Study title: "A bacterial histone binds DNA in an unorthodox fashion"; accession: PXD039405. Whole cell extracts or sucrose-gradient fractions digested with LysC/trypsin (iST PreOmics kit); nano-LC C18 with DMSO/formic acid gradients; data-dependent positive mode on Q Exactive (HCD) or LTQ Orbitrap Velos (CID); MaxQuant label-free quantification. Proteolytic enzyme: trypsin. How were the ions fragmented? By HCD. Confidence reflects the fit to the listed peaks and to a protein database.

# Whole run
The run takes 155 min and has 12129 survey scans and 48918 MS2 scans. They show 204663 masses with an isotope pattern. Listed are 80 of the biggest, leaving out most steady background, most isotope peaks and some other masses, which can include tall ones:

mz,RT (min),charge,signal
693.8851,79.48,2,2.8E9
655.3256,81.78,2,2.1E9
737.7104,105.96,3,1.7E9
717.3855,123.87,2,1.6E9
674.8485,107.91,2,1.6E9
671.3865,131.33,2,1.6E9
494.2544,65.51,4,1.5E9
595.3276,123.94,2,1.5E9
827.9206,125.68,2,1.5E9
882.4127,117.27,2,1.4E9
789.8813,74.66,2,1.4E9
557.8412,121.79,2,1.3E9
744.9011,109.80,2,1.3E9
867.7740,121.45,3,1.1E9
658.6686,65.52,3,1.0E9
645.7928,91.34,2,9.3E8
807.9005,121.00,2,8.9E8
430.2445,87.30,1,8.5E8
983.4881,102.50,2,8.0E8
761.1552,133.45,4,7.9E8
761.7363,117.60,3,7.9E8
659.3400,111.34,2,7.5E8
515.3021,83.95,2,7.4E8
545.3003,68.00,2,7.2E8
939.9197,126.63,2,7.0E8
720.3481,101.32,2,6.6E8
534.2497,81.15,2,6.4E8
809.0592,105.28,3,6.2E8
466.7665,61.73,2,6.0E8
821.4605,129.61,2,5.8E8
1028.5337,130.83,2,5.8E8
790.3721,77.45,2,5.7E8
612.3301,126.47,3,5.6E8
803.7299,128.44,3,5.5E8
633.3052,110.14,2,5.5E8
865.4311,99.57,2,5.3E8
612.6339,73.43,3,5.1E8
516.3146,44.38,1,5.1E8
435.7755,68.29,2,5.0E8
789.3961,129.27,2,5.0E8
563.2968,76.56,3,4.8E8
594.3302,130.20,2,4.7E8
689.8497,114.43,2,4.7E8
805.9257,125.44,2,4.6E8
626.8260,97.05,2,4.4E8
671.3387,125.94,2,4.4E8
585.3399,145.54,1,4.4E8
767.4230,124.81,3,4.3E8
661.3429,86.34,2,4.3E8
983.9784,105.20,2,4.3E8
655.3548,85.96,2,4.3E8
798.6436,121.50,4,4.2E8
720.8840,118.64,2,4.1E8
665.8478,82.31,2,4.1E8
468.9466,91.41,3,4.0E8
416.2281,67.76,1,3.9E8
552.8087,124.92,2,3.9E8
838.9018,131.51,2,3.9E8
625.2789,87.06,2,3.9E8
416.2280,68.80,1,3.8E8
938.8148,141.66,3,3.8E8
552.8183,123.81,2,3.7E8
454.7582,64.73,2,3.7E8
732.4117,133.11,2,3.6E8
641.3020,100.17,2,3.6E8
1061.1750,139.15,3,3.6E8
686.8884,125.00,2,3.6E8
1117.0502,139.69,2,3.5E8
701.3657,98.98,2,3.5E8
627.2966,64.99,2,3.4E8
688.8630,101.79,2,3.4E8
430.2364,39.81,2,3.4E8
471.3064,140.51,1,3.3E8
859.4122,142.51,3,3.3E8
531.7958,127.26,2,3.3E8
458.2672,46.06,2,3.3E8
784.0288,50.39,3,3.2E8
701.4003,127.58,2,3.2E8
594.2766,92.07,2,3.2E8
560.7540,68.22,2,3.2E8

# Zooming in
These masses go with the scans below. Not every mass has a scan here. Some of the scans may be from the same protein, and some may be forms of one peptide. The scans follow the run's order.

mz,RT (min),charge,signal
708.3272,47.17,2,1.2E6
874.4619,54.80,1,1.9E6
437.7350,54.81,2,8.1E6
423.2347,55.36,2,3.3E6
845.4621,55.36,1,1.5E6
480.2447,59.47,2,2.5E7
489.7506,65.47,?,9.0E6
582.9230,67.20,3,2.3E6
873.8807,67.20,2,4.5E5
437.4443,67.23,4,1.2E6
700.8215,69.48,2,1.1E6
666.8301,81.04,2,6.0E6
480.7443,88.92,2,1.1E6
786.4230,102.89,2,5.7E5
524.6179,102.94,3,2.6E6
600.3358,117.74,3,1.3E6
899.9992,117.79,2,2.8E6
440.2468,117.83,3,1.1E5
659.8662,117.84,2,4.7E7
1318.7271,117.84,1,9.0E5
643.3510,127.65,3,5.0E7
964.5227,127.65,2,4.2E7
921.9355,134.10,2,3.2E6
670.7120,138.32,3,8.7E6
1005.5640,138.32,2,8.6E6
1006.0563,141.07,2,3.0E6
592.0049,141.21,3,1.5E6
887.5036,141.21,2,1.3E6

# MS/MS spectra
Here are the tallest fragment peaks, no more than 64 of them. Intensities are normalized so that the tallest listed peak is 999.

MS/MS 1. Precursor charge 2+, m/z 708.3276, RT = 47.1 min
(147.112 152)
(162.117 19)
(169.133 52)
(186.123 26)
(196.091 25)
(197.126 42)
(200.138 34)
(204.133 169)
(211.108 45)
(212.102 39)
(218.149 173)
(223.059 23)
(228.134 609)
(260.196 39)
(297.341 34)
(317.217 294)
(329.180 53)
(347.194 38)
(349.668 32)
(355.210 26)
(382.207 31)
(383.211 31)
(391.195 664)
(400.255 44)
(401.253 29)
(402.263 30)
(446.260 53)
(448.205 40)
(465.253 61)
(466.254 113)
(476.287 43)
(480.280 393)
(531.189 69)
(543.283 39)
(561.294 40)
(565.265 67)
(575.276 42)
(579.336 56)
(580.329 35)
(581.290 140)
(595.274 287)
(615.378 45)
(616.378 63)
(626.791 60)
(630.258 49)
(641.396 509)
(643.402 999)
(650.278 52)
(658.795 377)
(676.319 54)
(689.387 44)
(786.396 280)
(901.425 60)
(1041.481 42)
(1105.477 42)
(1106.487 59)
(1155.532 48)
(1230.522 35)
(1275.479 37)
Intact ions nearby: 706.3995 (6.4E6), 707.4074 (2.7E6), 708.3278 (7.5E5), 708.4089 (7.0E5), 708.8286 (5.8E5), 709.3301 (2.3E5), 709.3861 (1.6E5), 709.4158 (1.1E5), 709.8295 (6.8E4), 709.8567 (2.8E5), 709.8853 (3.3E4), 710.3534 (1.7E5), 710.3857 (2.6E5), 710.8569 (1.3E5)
Fragment matches: {"y1+": 147.112, "a2+": 169.133, "b2+": 197.126, "y2-H2O+": 200.138, "y2+": 218.149, "y3-H2O+": 329.180, "y3+": 347.194, "y4+": 446.260, "int PNGM(ox)D": 531.189, "y12-CH4SO++": 626.791, "b6+": 630.258, "y12-NH3++": 650.278, "y12++": 658.795, "y7+": 786.396, "y8+": 901.425, "y10-CH4SO+": 1041.481, "y10+": 1105.477}
Leading candidate: VPNGM(ox)DPDQVEAK - 0.99

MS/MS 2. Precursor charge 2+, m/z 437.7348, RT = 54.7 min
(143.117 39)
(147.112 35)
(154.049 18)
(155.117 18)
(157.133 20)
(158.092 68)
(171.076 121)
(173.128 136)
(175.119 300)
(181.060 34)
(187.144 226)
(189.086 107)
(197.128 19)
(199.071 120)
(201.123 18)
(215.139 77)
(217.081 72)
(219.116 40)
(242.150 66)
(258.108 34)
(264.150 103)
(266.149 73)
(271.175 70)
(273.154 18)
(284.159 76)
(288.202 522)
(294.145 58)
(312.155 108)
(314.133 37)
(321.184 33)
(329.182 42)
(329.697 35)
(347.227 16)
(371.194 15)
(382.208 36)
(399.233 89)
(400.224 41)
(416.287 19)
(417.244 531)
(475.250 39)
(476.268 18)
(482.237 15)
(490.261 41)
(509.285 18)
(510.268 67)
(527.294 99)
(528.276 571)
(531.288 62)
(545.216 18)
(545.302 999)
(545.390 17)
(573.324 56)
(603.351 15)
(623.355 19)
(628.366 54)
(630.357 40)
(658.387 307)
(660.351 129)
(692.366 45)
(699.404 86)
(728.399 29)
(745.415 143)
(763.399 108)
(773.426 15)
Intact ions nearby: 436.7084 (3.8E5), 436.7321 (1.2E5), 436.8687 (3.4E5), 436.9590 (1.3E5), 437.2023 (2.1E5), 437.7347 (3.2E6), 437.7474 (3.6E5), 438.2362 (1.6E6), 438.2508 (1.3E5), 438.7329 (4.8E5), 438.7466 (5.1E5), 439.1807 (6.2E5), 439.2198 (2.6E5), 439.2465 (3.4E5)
Fragment matches: {"y1-NH3+": 158.092, "int SI-CO": 173.128, "y1+": 175.119, "a2+": 189.086, "b2-H2O+": 199.071, "int SI": 201.123, "b2+": 217.081, "int IQ": 242.150, "int QE": 258.108, "y4-H2O++": 264.150, "y2-NH3+": 271.175, "y4++": 273.154, "y2+": 288.202, "b3-H2O+": 312.155, "y5-NH3++": 321.184, "int SIQ": 329.182, "y5++": 329.697, "int IQE": 371.194, "y3-H2O+": 399.233, "y3+": 417.244, "y4-H2O+": 527.294, "y4-NH3+": 528.276, "y4+": 545.302, "y5+": 658.387, "y6+": 745.415}
Leading candidate: ESIQELR - 0.99
Another precursor seems to contribute: TISPELSK, charge 2, m/z 437.75; its peaks: y1+ 147.112, b2+ 215.139, y3+ 347.227, y4+ 476.268, y5+ 573.324, y6+ 660.351

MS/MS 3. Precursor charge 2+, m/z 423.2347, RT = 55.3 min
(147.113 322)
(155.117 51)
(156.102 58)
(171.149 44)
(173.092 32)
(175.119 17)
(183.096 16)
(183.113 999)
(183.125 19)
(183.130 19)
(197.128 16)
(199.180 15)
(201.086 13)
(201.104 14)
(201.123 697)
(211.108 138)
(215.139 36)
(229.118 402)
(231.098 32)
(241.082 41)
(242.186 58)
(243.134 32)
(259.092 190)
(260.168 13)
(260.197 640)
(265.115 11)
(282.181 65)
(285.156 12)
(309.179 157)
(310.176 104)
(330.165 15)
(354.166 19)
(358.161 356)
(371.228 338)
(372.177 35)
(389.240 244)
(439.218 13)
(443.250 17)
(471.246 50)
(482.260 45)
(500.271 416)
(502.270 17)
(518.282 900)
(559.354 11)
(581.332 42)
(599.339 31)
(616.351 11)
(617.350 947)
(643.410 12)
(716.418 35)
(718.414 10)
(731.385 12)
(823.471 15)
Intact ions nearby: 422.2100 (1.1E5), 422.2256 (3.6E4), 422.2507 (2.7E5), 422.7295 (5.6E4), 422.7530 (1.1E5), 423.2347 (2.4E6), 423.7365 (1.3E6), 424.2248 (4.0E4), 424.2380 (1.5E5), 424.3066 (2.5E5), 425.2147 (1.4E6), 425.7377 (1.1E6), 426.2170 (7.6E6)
Fragment matches: {"y1+": 147.113, "a2+": 201.123, "b2-H2O+": 211.108, "int EL-CO": 215.139, "b2+": 229.118, "int EE-CO": 231.098, "int EE-H2O": 241.082, "y2-H2O+": 242.186, "int EL": 243.134, "int EE": 259.092, "y2+": 260.197, "y5++": 309.179, "b3-H2O+": 310.176, "int EEL-H2O": 354.166, "int VEE": 358.161, "y3-H2O+": 371.228, "int EEL": 372.177, "y3+": 389.240, "b4-H2O+": 439.218, "int VEEL": 471.246, "y4-H2O+": 500.271, "y4+": 518.282, "y5-H2O+": 599.339, "y5+": 617.350, "y6+": 716.418}
Leading candidate: EVVEELK - 0.99

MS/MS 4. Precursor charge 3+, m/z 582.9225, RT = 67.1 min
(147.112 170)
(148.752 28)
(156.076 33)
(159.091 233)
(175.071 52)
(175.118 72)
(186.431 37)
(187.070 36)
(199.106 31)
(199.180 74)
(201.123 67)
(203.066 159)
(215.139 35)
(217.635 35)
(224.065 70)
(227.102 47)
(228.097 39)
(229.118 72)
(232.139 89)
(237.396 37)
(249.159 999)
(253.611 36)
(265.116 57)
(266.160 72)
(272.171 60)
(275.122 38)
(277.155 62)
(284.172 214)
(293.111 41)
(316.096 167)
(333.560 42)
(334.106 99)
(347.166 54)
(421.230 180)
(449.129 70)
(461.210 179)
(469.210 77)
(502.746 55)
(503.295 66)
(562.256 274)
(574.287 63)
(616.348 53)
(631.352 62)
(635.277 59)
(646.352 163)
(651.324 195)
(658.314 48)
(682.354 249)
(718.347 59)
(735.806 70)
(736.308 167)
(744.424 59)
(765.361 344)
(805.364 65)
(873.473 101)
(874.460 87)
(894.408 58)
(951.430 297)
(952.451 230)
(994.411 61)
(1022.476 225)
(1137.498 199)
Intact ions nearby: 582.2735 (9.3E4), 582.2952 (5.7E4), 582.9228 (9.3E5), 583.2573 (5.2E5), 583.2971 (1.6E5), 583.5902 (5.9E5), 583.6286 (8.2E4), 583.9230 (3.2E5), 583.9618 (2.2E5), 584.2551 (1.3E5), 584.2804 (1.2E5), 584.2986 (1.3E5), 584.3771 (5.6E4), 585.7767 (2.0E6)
Fragment matches: {"y1+": 147.112, "Imm-W": 159.091, "int DS-CO": 175.071, "int DA": 187.070, "int LD-CO": 201.123, "int DS": 203.066, "int LD": 229.118, "a2+": 249.159, "y2-H2O+": 266.160, "int HH": 275.122, "b2+": 277.155, "y2+": 284.172, "int DSM-H2O": 316.096, "int DSM": 334.106, "y3+": 421.230, "int DSMD": 449.129, "b4-H2O+": 461.210, "y8-H2O++": 502.746, "y5+": 651.324, "y12++": 735.806, "y6+": 765.361, "y7+": 951.430, "y8+": 1022.476, "y9+": 1137.498}
Leading candidate: YLDSMDAWNTEHHK - 0.99

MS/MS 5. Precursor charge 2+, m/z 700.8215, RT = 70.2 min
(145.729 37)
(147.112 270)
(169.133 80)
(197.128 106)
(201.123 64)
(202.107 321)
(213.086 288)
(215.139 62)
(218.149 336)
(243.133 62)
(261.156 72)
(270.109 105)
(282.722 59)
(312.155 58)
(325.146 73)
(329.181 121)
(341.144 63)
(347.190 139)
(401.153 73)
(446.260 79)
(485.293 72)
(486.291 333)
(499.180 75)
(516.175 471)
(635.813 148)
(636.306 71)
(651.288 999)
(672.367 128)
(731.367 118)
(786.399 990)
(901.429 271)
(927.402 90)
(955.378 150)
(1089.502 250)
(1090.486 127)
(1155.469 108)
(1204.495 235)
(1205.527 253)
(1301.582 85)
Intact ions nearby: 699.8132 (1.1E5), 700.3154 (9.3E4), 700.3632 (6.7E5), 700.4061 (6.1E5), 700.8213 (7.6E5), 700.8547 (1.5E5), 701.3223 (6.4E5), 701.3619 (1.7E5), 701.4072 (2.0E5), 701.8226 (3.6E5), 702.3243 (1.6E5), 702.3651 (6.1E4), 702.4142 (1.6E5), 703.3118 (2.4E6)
Compared with scan 1, the neutral mass is about 15.01 Da lighter. Shared peaks include that scan's b2+, y1+, y2+, y3+, y4+, y7+ and y8+. Moved by the same mass, divided by the ion's charge: scan 1's y12++ to 651.288.
Fragment matches: {"y1+": 147.112, "a2+": 169.133, "b2+": 197.128, "y2-NH3+": 201.123, "int PN(deam)": 213.086, "y2+": 218.149, "int PN(deam)G": 270.109, "b3+": 312.155, "y3-H2O+": 329.181, "int PDQ": 341.144, "y3+": 347.190, "y4+": 446.260, "int PN(deam)GMD": 516.175, "y12++": 651.288, "y7+": 786.399, "y8+": 901.429, "b9+": 955.378, "y12+": 1301.582}
Leading candidate: VPN(deam)GMDPDQVEAK - 0.99

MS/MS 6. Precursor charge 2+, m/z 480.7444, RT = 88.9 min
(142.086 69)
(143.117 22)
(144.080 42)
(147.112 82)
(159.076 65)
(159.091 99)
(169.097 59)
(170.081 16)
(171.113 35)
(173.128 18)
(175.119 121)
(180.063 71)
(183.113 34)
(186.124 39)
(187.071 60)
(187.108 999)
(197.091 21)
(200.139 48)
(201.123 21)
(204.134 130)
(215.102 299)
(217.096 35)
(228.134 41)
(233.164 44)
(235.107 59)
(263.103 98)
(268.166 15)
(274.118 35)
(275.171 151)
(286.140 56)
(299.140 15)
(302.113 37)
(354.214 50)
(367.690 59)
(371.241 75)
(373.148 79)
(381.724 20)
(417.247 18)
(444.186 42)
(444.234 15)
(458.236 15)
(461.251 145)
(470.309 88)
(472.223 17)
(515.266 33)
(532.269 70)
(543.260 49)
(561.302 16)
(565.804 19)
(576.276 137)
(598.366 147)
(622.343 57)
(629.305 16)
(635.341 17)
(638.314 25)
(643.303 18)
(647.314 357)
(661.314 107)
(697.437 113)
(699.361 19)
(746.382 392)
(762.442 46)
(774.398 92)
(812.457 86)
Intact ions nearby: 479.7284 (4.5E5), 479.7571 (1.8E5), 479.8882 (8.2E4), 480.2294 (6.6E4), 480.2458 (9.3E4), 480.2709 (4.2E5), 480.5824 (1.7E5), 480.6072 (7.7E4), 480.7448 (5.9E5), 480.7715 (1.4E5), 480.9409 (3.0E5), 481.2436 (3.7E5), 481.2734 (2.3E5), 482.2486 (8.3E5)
Fragment matches: {"int VA-CO": 143.117, "y1+": 147.112, "int AD-CO": 159.076, "Imm-W": 159.091, "int VA": 171.113, "y2-H2O+": 186.124, "int AD": 187.071, "a2+": 187.108, "b2-H2O+": 197.091, "y2+": 204.134, "b2+": 215.102, "int DW-CO": 274.118, "y3+": 275.171, "int VAD": 286.140, "int DW": 302.113, "int ADW": 373.148, "int ADWA": 444.186, "y4+": 461.251, "y5+": 576.276, "y6-H2O+": 629.305, "y6+": 647.314, "y7+": 746.382}
Leading candidate: DVVADWAGK - 0.99
Another precursor seems to contribute: FDVQVPVR, charge 2, m/z 480.27; its peaks: y1+ 175.119, b2+ 263.103, y3+ 371.241, y4+ 470.309, y5+ 598.366, y6+ 697.437, y7+ 812.457

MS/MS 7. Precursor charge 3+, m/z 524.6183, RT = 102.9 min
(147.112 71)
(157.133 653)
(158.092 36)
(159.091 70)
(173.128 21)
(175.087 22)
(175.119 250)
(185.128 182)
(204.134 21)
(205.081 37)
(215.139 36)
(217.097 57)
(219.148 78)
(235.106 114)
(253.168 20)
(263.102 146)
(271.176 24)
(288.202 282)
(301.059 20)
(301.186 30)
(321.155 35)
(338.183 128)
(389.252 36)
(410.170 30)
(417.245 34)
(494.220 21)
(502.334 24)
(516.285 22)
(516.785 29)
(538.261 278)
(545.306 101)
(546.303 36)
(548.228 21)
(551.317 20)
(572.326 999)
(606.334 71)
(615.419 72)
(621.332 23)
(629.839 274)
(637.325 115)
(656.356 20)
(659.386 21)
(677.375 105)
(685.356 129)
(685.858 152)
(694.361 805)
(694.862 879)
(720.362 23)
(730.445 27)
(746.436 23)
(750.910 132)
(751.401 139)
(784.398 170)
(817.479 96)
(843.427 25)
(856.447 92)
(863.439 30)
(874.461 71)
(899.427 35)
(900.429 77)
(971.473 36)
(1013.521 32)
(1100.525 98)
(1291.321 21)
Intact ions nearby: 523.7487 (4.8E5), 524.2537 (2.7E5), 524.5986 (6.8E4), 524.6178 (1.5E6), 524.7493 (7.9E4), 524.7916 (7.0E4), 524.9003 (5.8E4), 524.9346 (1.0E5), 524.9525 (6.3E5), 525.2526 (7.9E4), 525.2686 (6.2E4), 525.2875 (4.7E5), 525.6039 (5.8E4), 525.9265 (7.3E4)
Relative to scan 2, the neutral mass is about 697.38 Da heavier. Shared peaks include that scan's y1+, y2+, y3+ and y4+.
Fragment matches: {"a2+": 157.133, "y1-NH3+": 158.092, "y1+": 175.119, "b2+": 185.128, "y2-NH3+": 271.176, "y2+": 288.202, "y3+": 417.245, "y4+": 545.306, "y9++": 572.326, "y10-NH3++": 621.332, "y10++": 629.839, "y11-H2O++": 685.356, "y11-H2O++ isotope": 685.858, "y11++": 694.361, "y11++ isotope": 694.862, "y12++": 750.910, "y7-H2O+": 856.447, "y7+": 874.461}
Leading candidate: ALEDIRESIQELR - 0.99
Another precursor seems to contribute: FDFVAEYR, charge 2, m/z 523.75; its peaks: b2+ 263.102, y2+ 338.183, b3+ 410.170, y4+ 538.261, y5+ 637.325, y6+ 784.398, y7+ 899.427

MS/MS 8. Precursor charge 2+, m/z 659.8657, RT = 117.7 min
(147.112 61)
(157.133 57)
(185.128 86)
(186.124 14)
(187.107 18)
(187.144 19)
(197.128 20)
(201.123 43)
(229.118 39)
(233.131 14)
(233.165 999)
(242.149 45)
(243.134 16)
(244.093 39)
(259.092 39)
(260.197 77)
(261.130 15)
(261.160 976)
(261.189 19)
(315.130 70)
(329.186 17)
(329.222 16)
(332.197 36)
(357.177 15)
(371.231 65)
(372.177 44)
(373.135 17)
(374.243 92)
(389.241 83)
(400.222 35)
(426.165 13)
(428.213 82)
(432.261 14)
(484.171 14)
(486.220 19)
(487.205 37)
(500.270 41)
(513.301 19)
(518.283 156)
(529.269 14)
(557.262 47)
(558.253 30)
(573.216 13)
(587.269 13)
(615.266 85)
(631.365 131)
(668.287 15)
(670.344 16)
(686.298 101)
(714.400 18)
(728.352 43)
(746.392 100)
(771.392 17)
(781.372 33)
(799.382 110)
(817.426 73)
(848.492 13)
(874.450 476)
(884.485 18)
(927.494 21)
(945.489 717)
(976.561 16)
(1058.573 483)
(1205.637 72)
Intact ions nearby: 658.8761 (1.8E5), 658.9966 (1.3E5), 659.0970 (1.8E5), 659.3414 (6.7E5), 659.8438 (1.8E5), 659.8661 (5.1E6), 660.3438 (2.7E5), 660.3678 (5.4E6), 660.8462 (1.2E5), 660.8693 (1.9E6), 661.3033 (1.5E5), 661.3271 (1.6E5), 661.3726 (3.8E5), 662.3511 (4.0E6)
Fragment matches: {"y1+": 147.112, "int IA-CO": 157.133, "int IA": 185.128, "int DI-CO": 201.123, "int DI": 229.118, "a2+": 233.165, "int IAG": 242.149, "int IE": 243.134, "int GAD": 244.093, "int EE": 259.092, "y2+": 260.197, "b2+": 261.160, "int AGAD": 315.130, "int FIA": 332.197, "int GADI": 357.177, "y3-H2O+": 371.231, "int IEE": 372.177, "b3+": 374.243, "y3+": 389.241, "int DIEE": 487.205, "y4-H2O+": 500.270, "y4+": 518.283, "y5+": 631.365, "y6+": 746.392, "y7+": 817.426, "y8+": 874.450, "y9+": 945.489, "y10+": 1058.573, "y11+": 1205.637}
Leading candidate: IFIAGADIEEIK - 0.99

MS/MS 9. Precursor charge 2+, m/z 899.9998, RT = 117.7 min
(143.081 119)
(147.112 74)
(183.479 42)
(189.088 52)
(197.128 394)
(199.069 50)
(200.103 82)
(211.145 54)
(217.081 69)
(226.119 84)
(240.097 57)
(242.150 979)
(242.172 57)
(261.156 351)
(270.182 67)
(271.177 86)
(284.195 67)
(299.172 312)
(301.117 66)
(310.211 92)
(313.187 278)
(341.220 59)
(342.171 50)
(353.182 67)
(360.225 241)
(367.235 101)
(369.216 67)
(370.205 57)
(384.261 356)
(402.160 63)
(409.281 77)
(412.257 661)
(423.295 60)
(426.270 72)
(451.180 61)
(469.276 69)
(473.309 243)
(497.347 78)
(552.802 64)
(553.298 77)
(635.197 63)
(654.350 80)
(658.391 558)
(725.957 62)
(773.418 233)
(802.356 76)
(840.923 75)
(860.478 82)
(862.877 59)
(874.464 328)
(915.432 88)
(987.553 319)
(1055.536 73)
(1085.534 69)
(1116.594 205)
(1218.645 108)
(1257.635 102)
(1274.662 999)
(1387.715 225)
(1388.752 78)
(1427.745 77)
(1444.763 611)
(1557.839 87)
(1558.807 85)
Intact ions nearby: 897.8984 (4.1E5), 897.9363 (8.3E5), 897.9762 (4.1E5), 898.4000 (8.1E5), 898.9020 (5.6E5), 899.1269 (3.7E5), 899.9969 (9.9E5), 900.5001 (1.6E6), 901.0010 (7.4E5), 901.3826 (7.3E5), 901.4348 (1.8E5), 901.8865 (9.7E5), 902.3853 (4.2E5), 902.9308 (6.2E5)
Fragment matches: {"b2+": 143.081, "y1+": 147.112, "int TD-CO": 189.088, "int TD": 217.081, "b3+": 242.150, "y2+": 261.156, "int VLG": 270.182, "int AVL": 284.195, "int GQI": 299.172, "int DGQ": 301.117, "int QIV": 341.220, "y3+": 360.225, "a5+": 384.261, "int TDGQ": 402.160, "b5+": 412.257, "y4+": 473.309, "y6+": 658.391, "y7+": 773.418, "y8+": 874.464, "y9+": 987.553, "y10+": 1116.594, "y12-NH3+": 1257.635, "y12+": 1274.662, "y14-NH3+": 1427.745, "y14+": 1444.763, "y15+": 1557.839}
Leading candidate: AAVLGIGTELTDGQIVNK - 0.99

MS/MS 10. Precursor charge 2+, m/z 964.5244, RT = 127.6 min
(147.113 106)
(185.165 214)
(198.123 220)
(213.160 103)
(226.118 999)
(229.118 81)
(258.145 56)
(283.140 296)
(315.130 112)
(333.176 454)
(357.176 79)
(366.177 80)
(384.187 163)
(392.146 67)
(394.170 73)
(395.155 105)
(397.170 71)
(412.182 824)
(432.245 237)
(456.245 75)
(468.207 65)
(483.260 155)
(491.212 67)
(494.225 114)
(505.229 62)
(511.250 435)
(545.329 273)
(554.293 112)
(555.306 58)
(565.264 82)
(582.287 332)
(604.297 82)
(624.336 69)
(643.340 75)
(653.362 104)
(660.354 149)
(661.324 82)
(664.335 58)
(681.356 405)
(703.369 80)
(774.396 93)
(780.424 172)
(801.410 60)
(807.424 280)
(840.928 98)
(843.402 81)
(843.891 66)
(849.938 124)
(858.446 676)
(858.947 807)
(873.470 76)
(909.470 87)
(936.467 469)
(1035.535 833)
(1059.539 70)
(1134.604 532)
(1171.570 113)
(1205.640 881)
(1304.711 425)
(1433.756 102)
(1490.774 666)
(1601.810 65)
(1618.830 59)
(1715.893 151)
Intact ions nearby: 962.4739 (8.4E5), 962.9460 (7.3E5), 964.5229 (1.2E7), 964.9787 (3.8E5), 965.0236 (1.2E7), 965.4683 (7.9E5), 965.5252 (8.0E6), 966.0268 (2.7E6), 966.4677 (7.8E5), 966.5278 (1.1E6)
Fragment matches: {"y1+": 147.113, "a2+": 185.165, "int PQ-CO": 198.123, "b2+": 213.160, "int PQ": 226.118, "int EV": 229.118, "y2-H2O+": 258.145, "int PQG": 283.140, "int QGE": 315.130, "y3+": 333.176, "int GEVA": 357.176, "int EFD": 392.146, "int PQGE": 412.182, "y4+": 432.245, "int VEFD": 491.212, "int EFDL": 505.229, "int PQGEV": 511.250, "y5+": 545.329, "int PQGEVA": 582.287, "b6+": 624.336, "y6+": 660.354, "y15-NH3++": 801.410, "y7+": 807.424, "y16-NH3++": 849.938, "y16++": 858.446, "y16++ isotope": 858.947, "y8+": 936.467, "y9+": 1035.535, "y10+": 1134.604, "y11+": 1205.640, "y12+": 1304.711, "y13+": 1433.756, "y14+": 1490.774, "y15-NH3+": 1601.810, "y15+": 1618.830, "y16+": 1715.893}
Leading candidate: IVPQGEVAVVEFDLVGEK - 0.99

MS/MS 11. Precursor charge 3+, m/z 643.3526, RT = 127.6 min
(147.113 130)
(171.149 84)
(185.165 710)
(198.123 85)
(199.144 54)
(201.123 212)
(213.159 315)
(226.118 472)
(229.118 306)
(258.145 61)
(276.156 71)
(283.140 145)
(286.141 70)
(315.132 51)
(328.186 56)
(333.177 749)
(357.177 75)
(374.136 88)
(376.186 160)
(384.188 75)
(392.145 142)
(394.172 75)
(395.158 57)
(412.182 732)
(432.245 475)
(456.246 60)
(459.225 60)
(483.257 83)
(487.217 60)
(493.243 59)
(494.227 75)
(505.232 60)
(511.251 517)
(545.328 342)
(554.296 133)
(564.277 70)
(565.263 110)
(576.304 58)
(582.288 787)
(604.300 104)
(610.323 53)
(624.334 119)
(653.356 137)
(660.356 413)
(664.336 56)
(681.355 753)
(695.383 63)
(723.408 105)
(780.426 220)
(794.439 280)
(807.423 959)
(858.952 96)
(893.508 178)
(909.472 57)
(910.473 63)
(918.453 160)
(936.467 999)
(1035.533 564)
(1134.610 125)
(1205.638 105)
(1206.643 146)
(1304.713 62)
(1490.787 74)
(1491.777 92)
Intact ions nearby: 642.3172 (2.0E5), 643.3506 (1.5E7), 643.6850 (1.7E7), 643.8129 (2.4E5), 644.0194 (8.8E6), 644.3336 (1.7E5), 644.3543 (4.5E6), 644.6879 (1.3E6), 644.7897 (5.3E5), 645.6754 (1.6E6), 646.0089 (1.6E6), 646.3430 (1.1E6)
Same neutral mass as scan 10, at another charge and at about the same time. The peaks in common include scan 10's y5+, y6+, y7+, y8+, y9+, y10+, y11+ and y12+.
Fragment matches: {"y1+": 147.113, "int VV-CO": 171.149, "a2+": 185.165, "int PQ-CO": 198.123, "int VV": 199.144, "int EV-CO": 201.123, "b2+": 213.159, "int PQ": 226.118, "int EV": 229.118, "y2-H2O+": 258.145, "y2+": 276.156, "int PQG": 283.140, "int GEV": 286.141, "int QGE": 315.132, "int VVE": 328.186, "y3+": 333.177, "int GEVA": 357.177, "int EFD-H2O": 374.136, "int VEF": 376.186, "int EFD": 392.145, "int PQGE": 412.182, "y4+": 432.245, "int EFDL": 505.232, "int PQGEV": 511.251, "y5+": 545.328, "int PQGEVA": 582.288, "b6+": 624.334, "y6+": 660.356, "b7+": 723.408, "b8+": 794.439, "y7+": 807.423, "b9+": 893.508, "y8-H2O+": 918.453, "y8+": 936.467, "y9+": 1035.533, "y10+": 1134.610, "y11+": 1205.638, "y11+ isotope": 1206.643, "y12+": 1304.713}
Leading candidate: IVPQGEVAVVEFDLVGEK - 0.80; else IVPQGDIAVVEFDLVGEK - 0.20
Another sequence also explains some of the peaks.

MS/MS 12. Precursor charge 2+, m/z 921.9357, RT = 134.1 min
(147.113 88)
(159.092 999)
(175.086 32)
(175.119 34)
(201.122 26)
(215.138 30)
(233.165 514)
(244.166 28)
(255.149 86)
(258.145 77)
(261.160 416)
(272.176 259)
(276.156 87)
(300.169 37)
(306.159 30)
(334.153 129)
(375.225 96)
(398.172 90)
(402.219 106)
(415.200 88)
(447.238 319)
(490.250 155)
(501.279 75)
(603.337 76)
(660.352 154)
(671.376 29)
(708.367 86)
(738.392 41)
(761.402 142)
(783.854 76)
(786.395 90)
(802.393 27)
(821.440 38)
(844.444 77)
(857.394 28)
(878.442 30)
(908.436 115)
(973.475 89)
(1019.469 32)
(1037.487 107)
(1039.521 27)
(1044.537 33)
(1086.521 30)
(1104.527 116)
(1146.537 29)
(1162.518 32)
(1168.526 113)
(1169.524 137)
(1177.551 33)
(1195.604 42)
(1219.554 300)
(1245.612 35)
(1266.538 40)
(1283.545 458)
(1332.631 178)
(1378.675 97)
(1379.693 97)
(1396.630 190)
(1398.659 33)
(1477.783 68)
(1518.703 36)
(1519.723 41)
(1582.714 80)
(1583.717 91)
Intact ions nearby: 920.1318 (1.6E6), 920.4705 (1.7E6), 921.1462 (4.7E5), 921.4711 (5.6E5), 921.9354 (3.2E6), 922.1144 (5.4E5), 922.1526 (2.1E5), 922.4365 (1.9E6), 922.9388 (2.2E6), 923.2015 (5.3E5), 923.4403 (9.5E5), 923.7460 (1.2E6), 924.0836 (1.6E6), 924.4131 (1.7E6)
Fragment matches: {"y1+": 147.113, "Imm-W": 159.092, "a2+": 233.165, "y2-H2O+": 258.145, "b2+": 261.160, "int WI-CO": 272.176, "y2+": 276.156, "int WI": 300.169, "int FW-CO": 306.159, "int FW": 334.153, "y3+": 375.225, "int WID": 415.200, "b3+": 447.238, "y4+": 490.250, "y5+": 603.337, "y6+": 660.352, "y7+": 761.402, "y8-CH4SO+": 844.444, "y8+": 908.436, "y9-H2O+": 1019.469, "y9+": 1037.487, "y10-CH4SO+": 1104.527, "y10+": 1168.526, "y10+ isotope": 1169.524, "y11-CH4SO+": 1219.554, "y11-NH3+": 1266.538, "y11+": 1283.545, "y12-CH4SO+": 1332.631, "y12+": 1396.630, "y13-CH4SO+": 1518.703, "y13+": 1582.714, "y13+ isotope": 1583.717}
Leading candidate: LFWIDMEM(ox)TGLDVEK - 0.70; else LFWLDMEM(ox)TGLDVEK - 0.25
Leucine and isoleucine cannot be told apart here.

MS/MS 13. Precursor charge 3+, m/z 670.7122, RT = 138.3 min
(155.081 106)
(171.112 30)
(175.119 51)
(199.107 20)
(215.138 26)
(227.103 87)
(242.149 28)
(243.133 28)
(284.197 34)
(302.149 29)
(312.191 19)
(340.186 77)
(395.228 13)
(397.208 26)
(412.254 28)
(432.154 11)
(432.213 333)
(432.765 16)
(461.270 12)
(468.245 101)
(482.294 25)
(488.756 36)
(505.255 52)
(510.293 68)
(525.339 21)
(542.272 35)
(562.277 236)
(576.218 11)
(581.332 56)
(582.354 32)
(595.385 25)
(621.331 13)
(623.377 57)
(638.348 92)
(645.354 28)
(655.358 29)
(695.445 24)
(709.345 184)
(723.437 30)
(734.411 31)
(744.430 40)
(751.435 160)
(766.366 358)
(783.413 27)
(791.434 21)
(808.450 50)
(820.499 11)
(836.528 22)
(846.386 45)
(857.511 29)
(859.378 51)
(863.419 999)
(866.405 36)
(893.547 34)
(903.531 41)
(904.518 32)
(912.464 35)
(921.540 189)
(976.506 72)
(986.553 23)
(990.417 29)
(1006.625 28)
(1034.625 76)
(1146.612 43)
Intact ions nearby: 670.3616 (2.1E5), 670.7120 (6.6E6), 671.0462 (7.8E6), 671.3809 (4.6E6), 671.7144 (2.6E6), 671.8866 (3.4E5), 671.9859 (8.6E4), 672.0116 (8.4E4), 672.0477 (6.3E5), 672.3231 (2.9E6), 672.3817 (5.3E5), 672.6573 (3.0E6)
Fragment matches: {"int PG": 155.081, "b2+": 171.112, "y1+": 175.119, "int PE-CO": 199.107, "int PE": 227.103, "int IQ": 242.149, "b3+": 284.197, "int PGF": 302.149, "int LPE": 340.186, "int GLPE": 397.208, "int IQLG": 412.254, "y8++": 432.213, "int PEIQ": 468.245, "a5+": 482.294, "y9++": 488.756, "y4+": 505.255, "b5+": 510.293, "y5+": 562.277, "int PEIQL": 581.332, "a6+": 595.385, "b6+": 623.377, "int PEIQLG": 638.348, "y6+": 709.345, "a7+": 723.437, "b7-NH3+": 734.411, "b7+": 751.435, "y7+": 766.366, "y8-NH3+": 846.386, "y8+": 863.419, "a9+": 893.547, "b9-H2O+": 903.531, "b9-NH3+": 904.518, "b9+": 921.540, "y9+": 976.506, "a10+": 1006.625, "b10+": 1034.625, "y11+": 1146.612}
Leading candidate: IGLPEIQLGILPGFGGC(cam)IR - 0.99
Another precursor seems to contribute: ELLELVELEVR, charge 2, m/z 671.39; its peaks: b2+ 243.133, y5+ 645.354, y6+ 744.430, y7+ 857.511, y8+ 986.553

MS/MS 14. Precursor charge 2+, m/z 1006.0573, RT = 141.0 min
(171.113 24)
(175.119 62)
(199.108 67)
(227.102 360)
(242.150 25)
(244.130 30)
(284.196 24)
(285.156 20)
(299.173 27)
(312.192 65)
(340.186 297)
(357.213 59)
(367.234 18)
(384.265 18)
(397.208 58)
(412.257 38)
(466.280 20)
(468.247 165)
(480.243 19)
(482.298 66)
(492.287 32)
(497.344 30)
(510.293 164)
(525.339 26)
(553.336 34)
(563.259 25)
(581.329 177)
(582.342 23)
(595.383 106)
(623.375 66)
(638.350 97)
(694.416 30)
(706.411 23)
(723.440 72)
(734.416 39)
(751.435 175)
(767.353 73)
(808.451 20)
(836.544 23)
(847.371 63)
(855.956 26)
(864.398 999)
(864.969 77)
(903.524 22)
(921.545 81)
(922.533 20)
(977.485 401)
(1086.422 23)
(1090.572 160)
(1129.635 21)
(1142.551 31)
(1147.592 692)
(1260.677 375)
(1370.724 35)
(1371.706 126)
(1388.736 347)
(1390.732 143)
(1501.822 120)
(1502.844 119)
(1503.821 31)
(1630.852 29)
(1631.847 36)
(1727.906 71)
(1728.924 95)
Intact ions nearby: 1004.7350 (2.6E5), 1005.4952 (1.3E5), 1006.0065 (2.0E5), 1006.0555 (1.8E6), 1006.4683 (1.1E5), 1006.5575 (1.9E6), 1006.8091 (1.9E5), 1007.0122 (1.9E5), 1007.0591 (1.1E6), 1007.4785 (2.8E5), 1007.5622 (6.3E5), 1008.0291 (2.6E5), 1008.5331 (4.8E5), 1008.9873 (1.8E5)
Fragment matches: none
Leading candidate: no peptide assigned

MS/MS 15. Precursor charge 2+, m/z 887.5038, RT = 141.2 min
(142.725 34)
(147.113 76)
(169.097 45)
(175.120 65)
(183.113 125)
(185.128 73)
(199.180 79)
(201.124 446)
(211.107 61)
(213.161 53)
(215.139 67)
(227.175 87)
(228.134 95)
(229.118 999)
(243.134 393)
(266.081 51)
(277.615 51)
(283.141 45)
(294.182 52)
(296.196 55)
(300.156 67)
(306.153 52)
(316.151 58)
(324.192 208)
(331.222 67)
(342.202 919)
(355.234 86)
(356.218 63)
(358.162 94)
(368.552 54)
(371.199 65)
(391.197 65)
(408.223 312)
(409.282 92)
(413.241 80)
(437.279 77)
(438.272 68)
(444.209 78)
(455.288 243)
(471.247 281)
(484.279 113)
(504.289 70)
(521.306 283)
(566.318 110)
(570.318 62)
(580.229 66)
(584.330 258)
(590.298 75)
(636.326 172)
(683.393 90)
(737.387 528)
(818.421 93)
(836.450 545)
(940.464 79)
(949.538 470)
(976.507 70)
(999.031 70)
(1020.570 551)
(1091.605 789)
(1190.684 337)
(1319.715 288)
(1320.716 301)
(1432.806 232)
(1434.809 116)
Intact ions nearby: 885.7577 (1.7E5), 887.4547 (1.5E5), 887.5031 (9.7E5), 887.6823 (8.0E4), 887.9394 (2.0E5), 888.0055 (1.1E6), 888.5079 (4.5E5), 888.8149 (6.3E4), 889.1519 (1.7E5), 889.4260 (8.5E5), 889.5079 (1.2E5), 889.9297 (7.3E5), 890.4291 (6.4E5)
Fragment matches: {"y1+": 147.113, "int AI": 185.128, "int II-CO": 199.180, "a2+": 201.124, "b2-H2O+": 211.107, "int VI": 213.161, "int IE-CO": 215.139, "int II": 227.175, "int LN": 228.134, "b2+": 229.118, "int IE": 243.134, "y2+": 294.182, "int EVA": 300.156, "int VTD": 316.151, "b3-H2O+": 324.192, "b3+": 342.202, "int VAAI": 355.234, "int IIE": 356.218, "y3-NH3+": 391.197, "y3+": 408.223, "int IEVA": 413.241, "b4-H2O+": 437.279, "int TDLN": 444.209, "b4+": 455.288, "y4-NH3+": 504.289, "y4+": 521.306, "b5-H2O+": 566.318, "b5+": 584.330, "y5+": 636.326, "b6+": 683.393, "y6+": 737.387, "y7+": 836.450, "y8+": 949.538, "y9+": 1020.570, "y10+": 1091.605, "y11+": 1190.684, "y12+": 1319.715, "y12+ isotope": 1320.716, "y13+": 1432.806}
Leading candidate: EVIIEVAAIVTDLNFK - 0.99

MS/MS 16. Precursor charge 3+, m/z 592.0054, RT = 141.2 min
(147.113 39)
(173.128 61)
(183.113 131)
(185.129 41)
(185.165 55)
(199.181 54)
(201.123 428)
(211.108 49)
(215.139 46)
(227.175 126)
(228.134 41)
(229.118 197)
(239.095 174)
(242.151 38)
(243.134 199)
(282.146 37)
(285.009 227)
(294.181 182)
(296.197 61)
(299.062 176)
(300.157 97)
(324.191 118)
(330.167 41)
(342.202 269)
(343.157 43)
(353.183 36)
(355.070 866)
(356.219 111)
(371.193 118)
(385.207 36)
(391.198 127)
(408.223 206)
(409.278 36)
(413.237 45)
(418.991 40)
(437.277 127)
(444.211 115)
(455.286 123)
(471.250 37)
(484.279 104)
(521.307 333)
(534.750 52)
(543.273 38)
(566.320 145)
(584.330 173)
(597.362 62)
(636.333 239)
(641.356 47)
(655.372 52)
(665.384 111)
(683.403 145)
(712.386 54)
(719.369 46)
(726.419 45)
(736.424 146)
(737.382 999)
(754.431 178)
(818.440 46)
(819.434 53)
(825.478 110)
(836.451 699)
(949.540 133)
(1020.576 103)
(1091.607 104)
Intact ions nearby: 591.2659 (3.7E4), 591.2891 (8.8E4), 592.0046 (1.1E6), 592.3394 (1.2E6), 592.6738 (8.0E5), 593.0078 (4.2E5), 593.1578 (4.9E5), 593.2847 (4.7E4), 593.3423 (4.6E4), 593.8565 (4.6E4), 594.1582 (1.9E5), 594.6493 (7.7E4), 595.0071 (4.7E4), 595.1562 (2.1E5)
The same neutral mass as scan 15, in a different charge state and at about the same time. Shared peaks include that scan's y3+, y4+, y5+, y6+, y7+, y8+, y9+ and y10+.
Fragment matches: {"y1+": 147.113, "int AI": 185.129, "int II-CO": 199.181, "a2+": 201.123, "b2-H2O+": 211.108, "int IE-CO": 215.139, "int II": 227.175, "int LN": 228.134, "b2+": 229.118, "int VAA": 242.151, "int IE": 243.134, "int EVA-H2O": 282.146, "y2+": 294.181, "int EVA": 300.157, "b3-H2O+": 324.191, "int TDL": 330.167, "b3+": 342.202, "int IIE": 356.219, "int EVAA": 371.193, "y3-NH3+": 391.198, "y3+": 408.223, "int IEVA": 413.237, "b4-H2O+": 437.277, "int TDLN": 444.211, "b4+": 455.286, "y4+": 521.307, "b5-H2O+": 566.320, "b5+": 584.330, "y5+": 636.333, "b6-H2O+": 665.384, "b6+": 683.403, "y6-H2O+": 719.369, "b7-H2O+": 736.424, "y6+": 737.382, "b7+": 754.431, "y7-H2O+": 818.440, "y7-NH3+": 819.434, "b8+": 825.478, "y7+": 836.451, "y8+": 949.540, "y9+": 1020.576, "y10+": 1091.607}
Leading candidate: EVIIEVAAIVTDLNFK - 0.99

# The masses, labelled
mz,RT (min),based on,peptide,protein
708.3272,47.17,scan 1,VPNGM(ox)DPDQVEAK,Oligoribonuclease (Q6MNB4)
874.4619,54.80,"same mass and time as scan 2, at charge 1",ESIQELR,Oligoribonuclease (Q6MNB4)
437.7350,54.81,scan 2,ESIQELR,Oligoribonuclease (Q6MNB4)
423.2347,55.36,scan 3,EVVEELK,enoyl-CoA hydratase (Q6MM12)
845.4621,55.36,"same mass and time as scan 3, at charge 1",EVVEELK,enoyl-CoA hydratase (Q6MM12)
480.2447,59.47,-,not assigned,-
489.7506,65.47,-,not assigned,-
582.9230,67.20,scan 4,YLDSMDAWNTEHHK,Oligoribonuclease (Q6MNB4)
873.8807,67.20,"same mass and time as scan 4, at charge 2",YLDSMDAWNTEHHK,Oligoribonuclease (Q6MNB4)
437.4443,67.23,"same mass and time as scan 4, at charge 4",YLDSMDAWNTEHHK,Oligoribonuclease (Q6MNB4)
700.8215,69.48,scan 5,VPN(deam)GMDPDQVEAK,Oligoribonuclease (Q6MNB4)
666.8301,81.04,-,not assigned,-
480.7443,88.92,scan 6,DVVADWAGK,MoaB/Mog domain-containing protein (A0A1Z3NA74)
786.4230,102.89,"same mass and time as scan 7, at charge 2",ALEDIRESIQELR,Oligoribonuclease (Q6MNB4)
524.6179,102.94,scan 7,ALEDIRESIQELR,Oligoribonuclease (Q6MNB4)
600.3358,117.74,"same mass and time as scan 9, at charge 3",AAVLGIGTELTDGQIVNK,MoaB/Mog domain-containing protein (A0A1Z3NA74)
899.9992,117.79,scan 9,AAVLGIGTELTDGQIVNK,MoaB/Mog domain-containing protein (A0A1Z3NA74)
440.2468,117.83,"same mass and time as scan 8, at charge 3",IFIAGADIEEIK,enoyl-CoA hydratase (Q6MM12)
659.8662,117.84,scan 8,IFIAGADIEEIK,enoyl-CoA hydratase (Q6MM12)
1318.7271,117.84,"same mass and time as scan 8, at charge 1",IFIAGADIEEIK,enoyl-CoA hydratase (Q6MM12)
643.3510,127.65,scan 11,IVPQGEVAVVEFDLVGEK (uncertain),"enoyl-CoA hydratase (Q6MM12), if the peptide is right"
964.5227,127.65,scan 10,IVPQGEVAVVEFDLVGEK,enoyl-CoA hydratase (Q6MM12)
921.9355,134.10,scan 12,LFWIDMEM(ox)TGLDVEK (I or L uncertain),Oligoribonuclease (Q6MNB4)
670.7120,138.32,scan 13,IGLPEIQLGILPGFGGC(cam)IR,enoyl-CoA hydratase (Q6MM12)
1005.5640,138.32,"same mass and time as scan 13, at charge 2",IGLPEIQLGILPGFGGC(cam)IR,enoyl-CoA hydratase (Q6MM12)
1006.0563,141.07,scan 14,not assigned,-
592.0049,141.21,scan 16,EVIIEVAAIVTDLNFK,Oligoribonuclease (Q6MNB4)
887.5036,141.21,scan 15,EVIIEVAAIVTDLNFK,Oligoribonuclease (Q6MNB4)

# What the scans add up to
- Scans 1, 2, 4, 5, 7, 12, 15 and 16: 6 peptides of Oligoribonuclease (Bd1346, Q6MNB4). These scans cover residues 4-34, 49-62, 70-82 and 153-165 of its 175 residues.
- Scans 3, 8, 10 and 13: 4 peptides of enoyl-CoA hydratase (Bd1836, Q6MM12). These scans cover residues 9-26, 40-46, 62-73 and 134-152 of its 717 residues. Scan 11 may belong here too.
- Scans 6 and 9: 2 peptides of MoaB/Mog domain-containing protein (B9G79_12755, A0A1Z3NA74). These scans cover residues 3-20 and 79-87 of its 366 residues.